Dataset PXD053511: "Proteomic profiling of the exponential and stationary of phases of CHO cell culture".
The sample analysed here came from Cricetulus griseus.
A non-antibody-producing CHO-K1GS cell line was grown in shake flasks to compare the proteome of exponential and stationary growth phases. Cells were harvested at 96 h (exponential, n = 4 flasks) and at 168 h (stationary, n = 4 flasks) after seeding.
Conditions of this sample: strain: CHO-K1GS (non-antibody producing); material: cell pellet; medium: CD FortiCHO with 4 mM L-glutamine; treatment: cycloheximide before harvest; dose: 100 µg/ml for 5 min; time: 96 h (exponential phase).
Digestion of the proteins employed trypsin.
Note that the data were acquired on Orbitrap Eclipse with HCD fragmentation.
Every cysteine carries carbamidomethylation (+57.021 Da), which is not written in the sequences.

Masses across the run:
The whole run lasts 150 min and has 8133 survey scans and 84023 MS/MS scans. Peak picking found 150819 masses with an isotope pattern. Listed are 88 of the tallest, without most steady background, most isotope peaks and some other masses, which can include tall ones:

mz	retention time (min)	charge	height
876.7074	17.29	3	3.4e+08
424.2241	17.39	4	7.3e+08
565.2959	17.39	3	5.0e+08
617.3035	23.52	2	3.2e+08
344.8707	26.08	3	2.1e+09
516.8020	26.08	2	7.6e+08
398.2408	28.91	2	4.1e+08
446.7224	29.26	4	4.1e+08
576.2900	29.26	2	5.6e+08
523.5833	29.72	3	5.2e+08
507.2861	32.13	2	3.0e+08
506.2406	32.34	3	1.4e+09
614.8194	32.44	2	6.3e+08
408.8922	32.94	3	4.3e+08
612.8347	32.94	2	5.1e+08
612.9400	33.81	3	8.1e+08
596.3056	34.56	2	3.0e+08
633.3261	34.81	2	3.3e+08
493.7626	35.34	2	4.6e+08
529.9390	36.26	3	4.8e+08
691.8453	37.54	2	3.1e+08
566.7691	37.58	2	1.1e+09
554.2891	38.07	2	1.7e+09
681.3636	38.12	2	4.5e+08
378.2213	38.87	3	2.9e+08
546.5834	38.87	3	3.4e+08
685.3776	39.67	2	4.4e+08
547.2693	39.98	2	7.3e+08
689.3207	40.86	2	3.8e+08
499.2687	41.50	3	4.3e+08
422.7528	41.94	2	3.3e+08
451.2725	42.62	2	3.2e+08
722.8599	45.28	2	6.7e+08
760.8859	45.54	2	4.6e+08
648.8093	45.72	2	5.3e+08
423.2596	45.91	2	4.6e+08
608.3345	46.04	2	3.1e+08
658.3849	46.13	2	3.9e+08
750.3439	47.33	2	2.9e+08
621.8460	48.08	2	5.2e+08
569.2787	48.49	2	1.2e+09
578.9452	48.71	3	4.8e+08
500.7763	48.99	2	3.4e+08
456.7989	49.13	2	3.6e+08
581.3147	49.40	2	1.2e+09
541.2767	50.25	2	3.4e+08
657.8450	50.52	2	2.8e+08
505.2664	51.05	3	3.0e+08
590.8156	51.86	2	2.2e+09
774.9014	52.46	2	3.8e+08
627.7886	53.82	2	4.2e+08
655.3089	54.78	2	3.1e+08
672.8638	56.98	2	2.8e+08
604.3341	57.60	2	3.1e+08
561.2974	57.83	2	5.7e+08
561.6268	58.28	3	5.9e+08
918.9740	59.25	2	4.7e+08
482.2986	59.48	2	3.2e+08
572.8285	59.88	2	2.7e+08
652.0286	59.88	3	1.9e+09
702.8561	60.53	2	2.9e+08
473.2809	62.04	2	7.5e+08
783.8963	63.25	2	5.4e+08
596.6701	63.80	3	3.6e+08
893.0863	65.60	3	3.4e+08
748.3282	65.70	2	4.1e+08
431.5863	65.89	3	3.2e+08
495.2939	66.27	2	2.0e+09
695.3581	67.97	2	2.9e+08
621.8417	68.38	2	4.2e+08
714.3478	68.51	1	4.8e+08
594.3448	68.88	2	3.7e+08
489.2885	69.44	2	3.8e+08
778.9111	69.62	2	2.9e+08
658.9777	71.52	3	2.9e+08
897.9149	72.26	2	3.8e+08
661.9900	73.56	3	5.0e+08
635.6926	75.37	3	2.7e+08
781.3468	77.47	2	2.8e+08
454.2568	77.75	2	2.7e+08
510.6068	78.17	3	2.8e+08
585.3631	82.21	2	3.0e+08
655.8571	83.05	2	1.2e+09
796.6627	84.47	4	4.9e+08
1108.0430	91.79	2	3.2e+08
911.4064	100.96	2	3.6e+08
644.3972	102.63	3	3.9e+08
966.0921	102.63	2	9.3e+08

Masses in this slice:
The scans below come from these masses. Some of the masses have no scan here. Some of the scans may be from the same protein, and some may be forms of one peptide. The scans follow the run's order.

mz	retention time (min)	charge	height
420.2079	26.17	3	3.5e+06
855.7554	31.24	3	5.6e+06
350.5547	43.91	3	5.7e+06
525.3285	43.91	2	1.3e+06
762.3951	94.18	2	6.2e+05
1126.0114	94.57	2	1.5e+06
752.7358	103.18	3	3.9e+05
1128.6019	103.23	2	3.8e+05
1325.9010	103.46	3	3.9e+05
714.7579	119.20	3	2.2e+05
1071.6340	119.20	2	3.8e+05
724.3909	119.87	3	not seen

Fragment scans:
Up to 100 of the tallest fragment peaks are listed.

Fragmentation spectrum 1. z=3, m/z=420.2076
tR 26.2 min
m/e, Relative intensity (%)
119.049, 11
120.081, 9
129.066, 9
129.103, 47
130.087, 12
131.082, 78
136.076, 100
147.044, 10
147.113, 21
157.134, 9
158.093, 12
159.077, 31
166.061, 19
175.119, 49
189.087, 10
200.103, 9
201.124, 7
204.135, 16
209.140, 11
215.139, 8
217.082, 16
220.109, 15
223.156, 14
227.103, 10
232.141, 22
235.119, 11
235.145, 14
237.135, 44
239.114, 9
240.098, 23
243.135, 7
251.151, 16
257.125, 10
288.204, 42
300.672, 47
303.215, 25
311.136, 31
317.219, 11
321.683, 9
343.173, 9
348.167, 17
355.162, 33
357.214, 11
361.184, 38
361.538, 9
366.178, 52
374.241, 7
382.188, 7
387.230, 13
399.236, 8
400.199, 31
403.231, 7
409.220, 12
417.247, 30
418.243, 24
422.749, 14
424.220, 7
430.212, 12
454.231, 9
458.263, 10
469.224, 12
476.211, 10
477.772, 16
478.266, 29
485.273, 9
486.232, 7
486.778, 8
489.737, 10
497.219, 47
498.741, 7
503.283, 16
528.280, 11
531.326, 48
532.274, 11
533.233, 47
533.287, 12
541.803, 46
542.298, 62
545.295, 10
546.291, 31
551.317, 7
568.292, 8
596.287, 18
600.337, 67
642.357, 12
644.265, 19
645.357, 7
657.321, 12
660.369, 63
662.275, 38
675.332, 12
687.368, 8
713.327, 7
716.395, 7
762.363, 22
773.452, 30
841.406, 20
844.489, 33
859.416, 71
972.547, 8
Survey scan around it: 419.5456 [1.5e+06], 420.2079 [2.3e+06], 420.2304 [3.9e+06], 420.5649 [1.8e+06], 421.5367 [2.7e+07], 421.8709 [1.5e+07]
Candidate: YVHPSEEELR (near certain, 99%)
Identified fragments:
175.119  y1
288.204  y2
417.247  y3
546.291  y4
675.332  y5
762.363  y6
859.416  y7
430.212  y7²⁺
498.741  y8²⁺
400.199  b3
713.327  b6
158.093  y1-NH3
399.236  y3-H2O
528.280  y4-H2O
657.321  y5-H2O
841.406  y7-H2O
489.737  y8-H2O²⁺
382.188  b3-H2O
235.145  a2
136.076  immonium Y
Likely interfering peptide: SAQQALELDRK/3 at m/z 420.23, with y1 147.113, b2 159.077, y2 303.215, y3 418.243, b5 486.232, y4 531.326, y5 660.369, y6 773.452, y7 844.489, y8 972.547

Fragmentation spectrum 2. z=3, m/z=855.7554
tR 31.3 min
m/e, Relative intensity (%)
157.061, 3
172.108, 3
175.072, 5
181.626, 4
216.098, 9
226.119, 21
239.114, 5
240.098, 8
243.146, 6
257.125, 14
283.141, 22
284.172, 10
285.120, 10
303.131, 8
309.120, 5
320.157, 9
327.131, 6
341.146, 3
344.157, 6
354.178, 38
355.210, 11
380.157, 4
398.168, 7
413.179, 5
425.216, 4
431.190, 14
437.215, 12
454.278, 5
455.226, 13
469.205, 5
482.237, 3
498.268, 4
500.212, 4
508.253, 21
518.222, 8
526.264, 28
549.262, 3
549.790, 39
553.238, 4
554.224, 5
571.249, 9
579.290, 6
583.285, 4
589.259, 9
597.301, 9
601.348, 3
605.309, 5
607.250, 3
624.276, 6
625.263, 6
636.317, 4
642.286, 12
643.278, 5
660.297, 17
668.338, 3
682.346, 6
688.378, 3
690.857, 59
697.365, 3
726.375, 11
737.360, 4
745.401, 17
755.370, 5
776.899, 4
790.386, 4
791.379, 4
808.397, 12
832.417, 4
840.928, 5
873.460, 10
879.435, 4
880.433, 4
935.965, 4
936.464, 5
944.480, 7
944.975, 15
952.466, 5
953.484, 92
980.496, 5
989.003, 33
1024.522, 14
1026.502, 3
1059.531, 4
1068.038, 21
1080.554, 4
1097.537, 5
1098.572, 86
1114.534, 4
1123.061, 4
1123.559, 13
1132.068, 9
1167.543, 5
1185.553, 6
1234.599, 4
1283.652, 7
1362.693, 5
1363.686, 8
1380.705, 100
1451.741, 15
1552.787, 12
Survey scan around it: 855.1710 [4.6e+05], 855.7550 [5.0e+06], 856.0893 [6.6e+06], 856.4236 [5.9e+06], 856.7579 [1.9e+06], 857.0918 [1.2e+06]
Candidate: SSQQSAAPQQTAPGQPQQGSFVAHK (near certain, 99%)
Identified fragments:
284.172  y2
355.210  y3
454.278  y4
601.348  y5
688.378  y6
745.401  y7
873.460  y8
1098.572  y10
549.790  y10²⁺
1283.652  y12
1380.705  y13
690.857  y13²⁺
1451.741  y14
726.375  y14²⁺
1552.787  y15
776.899  y15²⁺
840.928  y16²⁺
953.484  y18²⁺
989.003  y19²⁺
1024.522  y20²⁺
1068.038  y21²⁺
1132.068  y22²⁺
175.072  b2
303.131  b3
431.190  b4
518.222  b5
589.259  b6
660.297  b7
1185.553  b12
1080.554  y10-H2O
605.309  y11-NH3²⁺
1362.693  y13-H2O
1363.686  y13-NH3
682.346  y13-NH3²⁺
832.417  y16-NH3²⁺
944.480  y18-H2O²⁺
944.975  y18-NH3²⁺
980.496  y19-NH3²⁺
1059.531  y21-NH3²⁺
1123.061  y22-H2O²⁺
1123.559  y22-NH3²⁺
157.061  b2-H2O
285.120  b3-H2O
413.179  b4-H2O
500.212  b5-H2O
571.249  b6-H2O
642.286  b7-H2O
1167.543  b12-H2O
216.098  internal SQ
226.119  internal PQ
257.125  internal QQ
283.141  internal PGQ
344.157  internal SQQ
354.178  internal PQQ
425.216  internal APQQ
455.226  internal PQQT
482.237  internal QPQQ
508.253  internal PGQPQ
526.264  internal PQQTA

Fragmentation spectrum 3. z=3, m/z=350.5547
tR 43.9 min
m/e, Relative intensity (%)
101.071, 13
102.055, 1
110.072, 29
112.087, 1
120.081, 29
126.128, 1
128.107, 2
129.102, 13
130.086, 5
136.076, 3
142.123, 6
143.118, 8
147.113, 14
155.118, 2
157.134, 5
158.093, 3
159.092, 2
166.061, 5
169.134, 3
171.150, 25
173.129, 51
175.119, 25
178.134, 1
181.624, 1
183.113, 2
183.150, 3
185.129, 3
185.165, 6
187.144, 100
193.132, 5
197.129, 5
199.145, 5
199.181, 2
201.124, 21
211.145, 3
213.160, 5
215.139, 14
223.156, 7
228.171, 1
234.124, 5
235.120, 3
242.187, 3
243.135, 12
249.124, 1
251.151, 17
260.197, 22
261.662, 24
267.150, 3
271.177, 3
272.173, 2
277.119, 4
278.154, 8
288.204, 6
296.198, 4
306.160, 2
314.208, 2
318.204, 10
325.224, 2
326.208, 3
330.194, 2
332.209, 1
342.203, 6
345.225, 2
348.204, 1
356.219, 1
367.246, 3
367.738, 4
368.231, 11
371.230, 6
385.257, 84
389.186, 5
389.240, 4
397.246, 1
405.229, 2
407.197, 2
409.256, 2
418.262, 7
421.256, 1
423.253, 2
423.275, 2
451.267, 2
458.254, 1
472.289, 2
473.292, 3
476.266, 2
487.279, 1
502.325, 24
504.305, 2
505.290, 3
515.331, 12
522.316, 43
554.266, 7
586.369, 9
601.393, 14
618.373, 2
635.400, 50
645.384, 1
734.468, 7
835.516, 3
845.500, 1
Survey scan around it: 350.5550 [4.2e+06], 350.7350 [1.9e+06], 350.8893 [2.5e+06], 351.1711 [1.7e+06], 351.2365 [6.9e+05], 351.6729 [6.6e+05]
Candidate: TLTVLHPLR (near certain, 99%)
Identified fragments:
175.119  y1
288.204  y2
385.257  y3
193.132  y3²⁺
522.316  y4
261.662  y4²⁺
635.400  y5
318.204  y5²⁺
734.468  y6
367.738  y6²⁺
835.516  y7
418.262  y7²⁺
215.139  b2
158.093  y1-NH3
271.177  y2-NH3
367.246  y3-H2O
368.231  y3-NH3
504.305  y4-H2O
505.290  y4-NH3
618.373  y5-NH3
409.256  y7-H2O²⁺
197.129  b2-H2O
397.246  b4-H2O
187.144  a2
173.129  internal TV-CO
183.113  internal TV-H2O
183.150  internal PL-CO
185.165  internal VL-CO
201.124  internal TV
211.145  internal PL
213.160  internal VL
223.156  internal LH-CO
235.120  internal HP
251.151  internal LH
296.198  internal LTV-H2O
314.208  internal LTV
348.204  internal LHP
451.267  internal TVLH
110.072  immonium H
112.087  immonium R-NH3

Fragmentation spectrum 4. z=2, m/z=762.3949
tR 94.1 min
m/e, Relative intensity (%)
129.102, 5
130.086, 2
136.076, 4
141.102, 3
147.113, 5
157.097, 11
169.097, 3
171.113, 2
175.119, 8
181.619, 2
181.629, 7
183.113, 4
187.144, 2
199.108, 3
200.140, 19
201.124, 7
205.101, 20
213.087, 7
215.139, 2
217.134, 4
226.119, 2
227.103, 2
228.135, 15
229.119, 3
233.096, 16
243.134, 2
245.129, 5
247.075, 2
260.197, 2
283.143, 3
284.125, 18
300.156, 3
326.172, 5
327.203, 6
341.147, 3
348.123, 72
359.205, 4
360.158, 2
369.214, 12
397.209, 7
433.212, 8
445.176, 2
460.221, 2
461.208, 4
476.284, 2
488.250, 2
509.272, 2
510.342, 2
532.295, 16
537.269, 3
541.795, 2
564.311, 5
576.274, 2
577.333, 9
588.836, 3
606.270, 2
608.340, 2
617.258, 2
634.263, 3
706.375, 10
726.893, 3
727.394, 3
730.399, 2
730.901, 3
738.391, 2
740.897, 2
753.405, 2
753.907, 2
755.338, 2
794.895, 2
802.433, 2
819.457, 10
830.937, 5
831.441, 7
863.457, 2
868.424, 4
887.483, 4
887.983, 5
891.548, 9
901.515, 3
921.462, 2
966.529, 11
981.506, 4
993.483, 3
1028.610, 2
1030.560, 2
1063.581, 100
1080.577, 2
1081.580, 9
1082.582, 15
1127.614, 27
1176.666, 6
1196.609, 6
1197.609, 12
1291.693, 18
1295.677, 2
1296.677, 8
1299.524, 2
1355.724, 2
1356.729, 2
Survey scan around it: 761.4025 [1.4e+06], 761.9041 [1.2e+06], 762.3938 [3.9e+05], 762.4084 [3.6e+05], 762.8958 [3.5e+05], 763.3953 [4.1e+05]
Candidate: TMDLPFLETSTLR (near certain, 99%)
Identified fragments:
175.119  y1
476.284  y4
577.333  y5
706.375  y6
819.457  y7
966.529  y8
1063.581  y9
532.295  y9²⁺
1176.666  y10
588.836  y10²⁺
1291.693  y11
233.096  b2
348.123  b3
461.208  b4
802.433  y7-NH3
205.101  a2
433.212  a4
187.144  internal TL-CO
201.124  internal DL-CO
215.139  internal TL
217.134  internal PF-CO
229.119  internal DL
243.134  internal LE
245.129  internal PF
247.075  internal MD
326.172  internal DLP
360.158  internal MDL
Likely interfering peptide: NLVDPFVEVSFAGK/2 at m/z 761.40, with y1 147.113, b2 228.135, b3 327.203, y5 509.272, y6 608.340, y10 1080.577

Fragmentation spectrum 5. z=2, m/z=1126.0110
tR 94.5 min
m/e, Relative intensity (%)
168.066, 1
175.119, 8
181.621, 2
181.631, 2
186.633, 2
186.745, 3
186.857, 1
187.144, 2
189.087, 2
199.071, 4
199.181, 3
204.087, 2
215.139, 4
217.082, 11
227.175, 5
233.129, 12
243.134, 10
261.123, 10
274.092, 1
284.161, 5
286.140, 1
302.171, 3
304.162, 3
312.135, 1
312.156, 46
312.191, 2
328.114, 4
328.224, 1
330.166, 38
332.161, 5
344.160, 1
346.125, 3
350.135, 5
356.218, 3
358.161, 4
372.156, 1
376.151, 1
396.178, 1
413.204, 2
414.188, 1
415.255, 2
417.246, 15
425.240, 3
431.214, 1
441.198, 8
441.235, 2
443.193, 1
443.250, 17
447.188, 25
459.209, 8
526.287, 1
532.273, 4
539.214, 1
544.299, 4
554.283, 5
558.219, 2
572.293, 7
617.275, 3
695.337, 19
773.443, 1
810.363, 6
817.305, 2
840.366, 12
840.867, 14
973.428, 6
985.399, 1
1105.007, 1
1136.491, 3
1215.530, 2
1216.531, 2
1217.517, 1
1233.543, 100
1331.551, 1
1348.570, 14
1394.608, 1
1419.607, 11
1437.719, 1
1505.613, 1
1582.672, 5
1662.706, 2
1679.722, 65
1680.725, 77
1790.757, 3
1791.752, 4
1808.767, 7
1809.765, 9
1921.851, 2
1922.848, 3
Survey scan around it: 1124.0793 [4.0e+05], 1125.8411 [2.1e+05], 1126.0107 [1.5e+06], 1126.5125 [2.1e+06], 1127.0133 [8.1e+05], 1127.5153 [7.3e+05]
Candidate: DTILEPYADPYYDYDIER (near certain, 99%)
Identified fragments:
175.119  y1
304.162  y2
417.246  y3
532.273  y4
695.337  y5
810.363  y6
973.428  y7
1136.491  y8
1233.543  y9
617.275  y9²⁺
1348.570  y10
1419.607  y11
1582.672  y12
1679.722  y13
840.366  y13²⁺
1808.767  y14
1921.851  y15
217.082  b2
330.166  b3
443.250  b4
572.293  b5
1215.530  y9-H2O
1331.551  y10-NH3
1662.706  y13-NH3
1790.757  y14-H2O
1791.752  y14-NH3
199.071  b2-H2O
312.156  b3-H2O
425.240  b4-H2O
554.283  b5-H2O
189.087  a2
302.171  a3
415.255  a4
544.299  a5
187.144  internal TI-CO
199.181  internal IL-CO
215.139  internal TI
227.175  internal IL
233.129  internal PY-CO
243.134  internal LE
261.123  internal PY
328.224  internal TIL
332.161  internal PYA
350.135  internal YAD
356.218  internal ILE
358.161  internal DIE
376.151  internal DPY
447.188  internal PYAD
539.214  internal DPYY
817.305  internal PYYDYD
840.867  y13²⁺ M+1
1216.531  y9-H2O M+1
1680.725  y13 M+1
1809.765  y14 M+1
1922.848  y15 M+1

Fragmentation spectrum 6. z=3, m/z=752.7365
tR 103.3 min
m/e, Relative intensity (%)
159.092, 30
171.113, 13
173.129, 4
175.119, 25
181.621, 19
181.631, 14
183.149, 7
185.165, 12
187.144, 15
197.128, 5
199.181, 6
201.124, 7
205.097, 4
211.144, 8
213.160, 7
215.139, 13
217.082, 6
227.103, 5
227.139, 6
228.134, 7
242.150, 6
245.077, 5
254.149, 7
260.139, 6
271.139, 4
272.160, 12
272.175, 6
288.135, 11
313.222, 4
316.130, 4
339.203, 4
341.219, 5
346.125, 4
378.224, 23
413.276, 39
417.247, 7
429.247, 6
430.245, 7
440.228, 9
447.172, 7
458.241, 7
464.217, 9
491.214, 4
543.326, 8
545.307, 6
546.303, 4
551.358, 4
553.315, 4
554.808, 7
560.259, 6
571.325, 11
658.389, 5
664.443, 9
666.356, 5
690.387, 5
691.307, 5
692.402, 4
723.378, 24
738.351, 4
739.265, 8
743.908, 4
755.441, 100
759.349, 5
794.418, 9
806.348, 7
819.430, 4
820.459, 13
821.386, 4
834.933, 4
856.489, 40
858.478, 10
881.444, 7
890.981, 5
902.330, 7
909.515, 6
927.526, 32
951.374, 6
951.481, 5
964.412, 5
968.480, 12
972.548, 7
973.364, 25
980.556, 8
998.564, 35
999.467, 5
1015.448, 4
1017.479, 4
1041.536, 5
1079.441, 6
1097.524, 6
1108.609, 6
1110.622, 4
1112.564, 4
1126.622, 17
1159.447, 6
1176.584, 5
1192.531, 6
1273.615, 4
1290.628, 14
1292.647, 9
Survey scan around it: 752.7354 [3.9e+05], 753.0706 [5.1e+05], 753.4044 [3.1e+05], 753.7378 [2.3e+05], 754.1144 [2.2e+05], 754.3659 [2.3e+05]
Candidate: GLTWLTEDTLQAATPLQIER (near certain, 99%)
Identified fragments:
175.119  y1
417.247  y3
545.307  y4
658.389  y5
755.441  y6
378.224  y6²⁺
856.489  y7
927.526  y8
998.564  y9
1126.622  y10
171.113  b2
272.160  b3
458.241  b4
571.325  b5
909.515  y8-H2O
980.556  y9-H2O
1108.609  y10-H2O
554.808  y10-H2O²⁺
834.933  y15-NH3²⁺
890.981  y16-H2O²⁺
254.149  b3-H2O
440.228  b4-H2O
553.315  b5-H2O
1112.564  b10-H2O
430.245  a4
543.326  a5
183.149  internal PL-CO
187.144  internal LT-CO
197.128  internal LT-H2O
211.144  internal PL
215.139  internal LT
217.082  internal DT
242.150  internal LQ
245.077  internal ED
260.139  internal TW-CO
271.139  internal QAA
288.135  internal TW
339.203  internal PLQ
346.125  internal TED
447.172  internal TEDT
159.092  immonium W

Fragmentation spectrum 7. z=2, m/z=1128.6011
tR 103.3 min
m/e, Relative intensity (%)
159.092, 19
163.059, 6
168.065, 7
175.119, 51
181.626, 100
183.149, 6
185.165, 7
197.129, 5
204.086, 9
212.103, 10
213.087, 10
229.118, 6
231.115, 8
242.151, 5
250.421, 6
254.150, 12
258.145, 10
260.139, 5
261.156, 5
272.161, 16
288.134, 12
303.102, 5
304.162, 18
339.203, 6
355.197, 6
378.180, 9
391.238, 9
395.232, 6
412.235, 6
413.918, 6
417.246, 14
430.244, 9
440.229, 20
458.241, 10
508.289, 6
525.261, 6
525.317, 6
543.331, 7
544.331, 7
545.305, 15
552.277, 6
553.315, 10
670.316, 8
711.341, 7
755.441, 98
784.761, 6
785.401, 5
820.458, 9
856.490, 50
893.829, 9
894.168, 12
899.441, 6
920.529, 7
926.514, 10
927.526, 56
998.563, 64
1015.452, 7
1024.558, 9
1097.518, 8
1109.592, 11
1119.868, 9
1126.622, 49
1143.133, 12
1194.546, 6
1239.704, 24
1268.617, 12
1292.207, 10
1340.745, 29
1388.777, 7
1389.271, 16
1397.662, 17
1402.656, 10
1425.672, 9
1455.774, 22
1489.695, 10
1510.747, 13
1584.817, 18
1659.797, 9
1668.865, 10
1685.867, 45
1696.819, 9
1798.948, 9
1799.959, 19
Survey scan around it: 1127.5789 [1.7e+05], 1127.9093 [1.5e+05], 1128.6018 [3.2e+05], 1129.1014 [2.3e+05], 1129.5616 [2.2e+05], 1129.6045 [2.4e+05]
Same neutral mass as scan 6, at another charge and at about the same time. The peaks in common include that scan's y1, y3, y4, y6, y7, y8, y9 and y10.
Candidate: GLTWLTEDTLQAATPLQIER (near certain, 99%)
Identified fragments:
175.119  y1
304.162  y2
417.246  y3
545.305  y4
755.441  y6
856.490  y7
927.526  y8
998.563  y9
1126.622  y10
1239.704  y11
1340.745  y12
1455.774  y13
1584.817  y14
1685.867  y15
1798.948  y16
272.161  b3
458.241  b4
1109.592  y10-NH3
254.150  b3-H2O
440.229  b4-H2O
553.315  b5-H2O
430.244  a4
242.151  internal LQ
260.139  internal TW-CO
288.134  internal TW
339.203  internal PLQ
159.092  immonium W
1799.959  y16 M+1

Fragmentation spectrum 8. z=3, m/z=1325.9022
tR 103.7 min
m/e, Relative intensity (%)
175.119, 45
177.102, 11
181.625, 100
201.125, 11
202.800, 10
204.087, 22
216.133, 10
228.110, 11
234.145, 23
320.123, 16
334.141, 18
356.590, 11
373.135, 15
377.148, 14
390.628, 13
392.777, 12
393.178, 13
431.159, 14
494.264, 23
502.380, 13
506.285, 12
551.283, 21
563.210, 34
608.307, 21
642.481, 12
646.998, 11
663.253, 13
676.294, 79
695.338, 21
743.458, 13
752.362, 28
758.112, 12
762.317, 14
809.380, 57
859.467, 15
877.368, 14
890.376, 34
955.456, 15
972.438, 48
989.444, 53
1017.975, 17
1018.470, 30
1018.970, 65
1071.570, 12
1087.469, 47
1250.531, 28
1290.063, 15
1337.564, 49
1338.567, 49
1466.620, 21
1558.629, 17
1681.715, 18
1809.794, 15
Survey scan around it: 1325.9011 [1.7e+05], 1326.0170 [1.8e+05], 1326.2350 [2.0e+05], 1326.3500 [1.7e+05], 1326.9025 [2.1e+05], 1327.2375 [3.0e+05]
Candidate: [+42.0106]-SGFDNLNSGFYQTSYSIDEQSQQSYDYGGSGGPYSK (very likely, 90%)
Identified fragments:
234.145  y2
494.264  y4
551.283  y5
608.307  y6
695.338  y7
752.362  y8
809.380  y9
972.438  y10
1087.469  y11
1250.531  y12
1337.564  y13
334.141  b3
563.210  b5
676.294  b6
877.368  b8
216.133  y2-H2O
431.159  b4-H2O
201.125  internal SI
320.123  internal GFD
373.135  internal DEQ
377.148  internal FDN
393.178  internal YQT
1338.567  y13 M+1

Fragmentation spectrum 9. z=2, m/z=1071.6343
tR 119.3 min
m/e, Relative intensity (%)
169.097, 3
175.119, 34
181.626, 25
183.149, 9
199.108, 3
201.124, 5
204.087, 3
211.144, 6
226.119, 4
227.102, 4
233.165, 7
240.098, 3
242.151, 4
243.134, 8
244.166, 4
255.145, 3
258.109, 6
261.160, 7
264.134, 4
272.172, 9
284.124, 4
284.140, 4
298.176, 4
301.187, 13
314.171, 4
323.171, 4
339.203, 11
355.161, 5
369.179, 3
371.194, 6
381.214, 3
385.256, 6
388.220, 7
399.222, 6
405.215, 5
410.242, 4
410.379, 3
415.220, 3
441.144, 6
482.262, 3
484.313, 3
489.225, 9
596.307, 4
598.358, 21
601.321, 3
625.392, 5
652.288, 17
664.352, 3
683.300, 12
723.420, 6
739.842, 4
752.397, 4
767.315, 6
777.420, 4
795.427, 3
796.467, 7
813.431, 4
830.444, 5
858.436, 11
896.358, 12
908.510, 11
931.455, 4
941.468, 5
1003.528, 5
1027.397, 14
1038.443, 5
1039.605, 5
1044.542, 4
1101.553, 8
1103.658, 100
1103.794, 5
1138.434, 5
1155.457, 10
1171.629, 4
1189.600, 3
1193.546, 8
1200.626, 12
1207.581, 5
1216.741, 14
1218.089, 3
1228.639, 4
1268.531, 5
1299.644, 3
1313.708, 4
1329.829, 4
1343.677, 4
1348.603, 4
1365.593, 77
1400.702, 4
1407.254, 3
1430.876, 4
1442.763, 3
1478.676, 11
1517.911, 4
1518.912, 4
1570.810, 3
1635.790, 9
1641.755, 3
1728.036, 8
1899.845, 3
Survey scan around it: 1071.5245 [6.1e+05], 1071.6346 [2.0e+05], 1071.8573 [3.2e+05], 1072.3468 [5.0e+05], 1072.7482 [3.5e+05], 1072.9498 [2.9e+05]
Candidate: DVVTPLSTLLPPIPNSIPLR (very likely, 95%)
Identified fragments:
175.119  y1
385.256  y3
796.467  y7
1103.658  y10
1216.741  y11
1329.829  y12
1430.876  y13
1517.911  y14
1728.036  y16
314.171  b3
415.220  b4
813.431  b8
1039.605  b10
795.427  b8-H2O
908.510  b9-H2O
298.176  internal VTP
399.222  internal TPLS
625.392  internal PLSTLL
1518.912  y14 M+1

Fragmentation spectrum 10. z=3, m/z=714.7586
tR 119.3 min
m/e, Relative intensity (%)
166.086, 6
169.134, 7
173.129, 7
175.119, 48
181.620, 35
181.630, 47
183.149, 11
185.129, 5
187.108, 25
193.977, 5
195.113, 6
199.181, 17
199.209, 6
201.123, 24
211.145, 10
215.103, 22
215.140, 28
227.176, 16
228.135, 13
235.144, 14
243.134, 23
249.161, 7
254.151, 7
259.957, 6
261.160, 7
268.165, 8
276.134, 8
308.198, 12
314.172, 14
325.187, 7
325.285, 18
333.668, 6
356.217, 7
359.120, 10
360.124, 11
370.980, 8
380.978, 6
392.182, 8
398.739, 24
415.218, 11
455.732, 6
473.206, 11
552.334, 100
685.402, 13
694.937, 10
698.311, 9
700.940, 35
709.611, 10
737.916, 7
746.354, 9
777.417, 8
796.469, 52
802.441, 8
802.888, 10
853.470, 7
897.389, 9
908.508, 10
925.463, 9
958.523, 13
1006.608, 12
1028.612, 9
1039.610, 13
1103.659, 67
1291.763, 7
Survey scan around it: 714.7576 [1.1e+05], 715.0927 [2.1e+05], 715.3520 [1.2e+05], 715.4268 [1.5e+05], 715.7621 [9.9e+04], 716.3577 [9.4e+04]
Same neutral mass as scan 9, at another charge and at about the same time. The peaks in common include that scan's b3, b4, b10, y1, y7 and y10.
Candidate: DVVTPLSTLLPPIPNSIPLR (very likely, 90%)
Identified fragments:
175.119  y1
796.469  y7
398.739  y7²⁺
1006.608  y9
1103.659  y10
552.334  y10²⁺
215.103  b2
314.172  b3
415.218  b4
1039.610  b10
908.508  b9-H2O
187.108  a2
308.198  internal LPP
325.187  internal IPN

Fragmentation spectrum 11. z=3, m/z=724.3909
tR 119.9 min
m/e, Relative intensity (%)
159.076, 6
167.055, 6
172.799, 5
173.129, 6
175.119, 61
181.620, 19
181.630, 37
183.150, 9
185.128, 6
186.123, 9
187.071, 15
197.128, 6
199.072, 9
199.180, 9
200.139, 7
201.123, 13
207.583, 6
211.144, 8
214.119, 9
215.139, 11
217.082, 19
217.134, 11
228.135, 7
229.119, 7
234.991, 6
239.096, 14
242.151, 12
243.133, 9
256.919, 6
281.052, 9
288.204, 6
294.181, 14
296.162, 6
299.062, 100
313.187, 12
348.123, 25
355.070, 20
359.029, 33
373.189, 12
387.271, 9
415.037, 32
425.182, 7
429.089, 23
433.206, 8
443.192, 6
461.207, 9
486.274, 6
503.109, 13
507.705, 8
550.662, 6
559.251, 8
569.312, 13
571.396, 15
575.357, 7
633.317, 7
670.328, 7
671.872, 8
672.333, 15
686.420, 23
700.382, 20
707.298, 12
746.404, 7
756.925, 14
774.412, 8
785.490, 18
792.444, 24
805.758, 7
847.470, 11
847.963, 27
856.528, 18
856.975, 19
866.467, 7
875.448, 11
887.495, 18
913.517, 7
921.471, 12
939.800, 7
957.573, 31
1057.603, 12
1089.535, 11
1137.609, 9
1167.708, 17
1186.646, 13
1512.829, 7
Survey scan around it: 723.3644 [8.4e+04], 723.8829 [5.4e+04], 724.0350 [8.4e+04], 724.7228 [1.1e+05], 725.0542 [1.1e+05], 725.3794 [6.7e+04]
Candidate: DAPFQLATCPLTAVDALVLR (near certain, 99%)
Identified fragments:
175.119  y1
288.204  y2
387.271  y3
571.396  y5
686.420  y6
785.490  y7
856.528  y8
957.573  y9
1167.708  y11
187.071  b2
559.251  b5
672.333  b6
575.357  y11-H2O²⁺
159.076  a2
313.187  internal QLA
373.189  internal PFQ
486.274  internal PFQL
Likely interfering peptide: TDMIQALGGVEGILEHTLFK/3 at m/z 724.72, with b2 217.082, y2 294.181, b3 348.123, b4 461.207, y6 774.412, y7 887.495, y9 1057.603, y10 1186.646

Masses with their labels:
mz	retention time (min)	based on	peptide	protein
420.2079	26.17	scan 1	YVHPSEEELR	Transmembrane protein 161A (A0A061IMZ3)
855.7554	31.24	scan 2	SSQQSAAPQQTAPGQPQQGSFVAHK	Zc3h18
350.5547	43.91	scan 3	TLTVLHPLR	Yipf5
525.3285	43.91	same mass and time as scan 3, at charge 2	TLTVLHPLR	Yipf5
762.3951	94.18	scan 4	TMDLPFLETSTLR	Plcg1
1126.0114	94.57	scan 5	DTILEPYADPYYDYDIER	Zc3h18
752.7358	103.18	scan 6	GLTWLTEDTLQAATPLQIER	Plcg1
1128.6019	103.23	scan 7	GLTWLTEDTLQAATPLQIER	Plcg1
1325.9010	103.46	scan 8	[+42.0106]-SGFDNLNSGFYQTSYSIDEQSQQSYDYGGSGGPYSK	Yipf5
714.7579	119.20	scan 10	DVVTPLSTLLPPIPNSIPLR	Zc3h18
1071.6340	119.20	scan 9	DVVTPLSTLLPPIPNSIPLR	Zc3h18
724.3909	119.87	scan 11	DAPFQLATCPLTAVDALVLR	Transmembrane protein 161A (A0A061IMZ3)

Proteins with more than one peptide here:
- Scans 1 and 11: 2 peptides of Transmembrane protein 161A (H671_1g1159, A0A061IMZ3). These scans cover residues 500-509 and 539-558 of its 821 residues.
- Scans 2, 5, 9 and 10: 3 peptides of Zinc finger CCCH domain-containing protein 18 isoform X1 (Zc3h18, A0A9J7FTE6). These scans cover residues 226-245, 447-464 and 876-900 of its 1038 residues.
- Scans 3 and 8: 2 peptides of Protein YIPF (Yipf5, A0A8C2LW49). These scans cover residues 2-37 and 107-115 of its 257 residues.
- Scans 4, 6 and 7: 2 peptides of 1-phosphatidylinositol 4,5-bisphosphate phosphodiesterase gamma (Plcg1, A0A9J7K9A8). These scans cover residues 136-155 and 227-239 of its 1320 residues.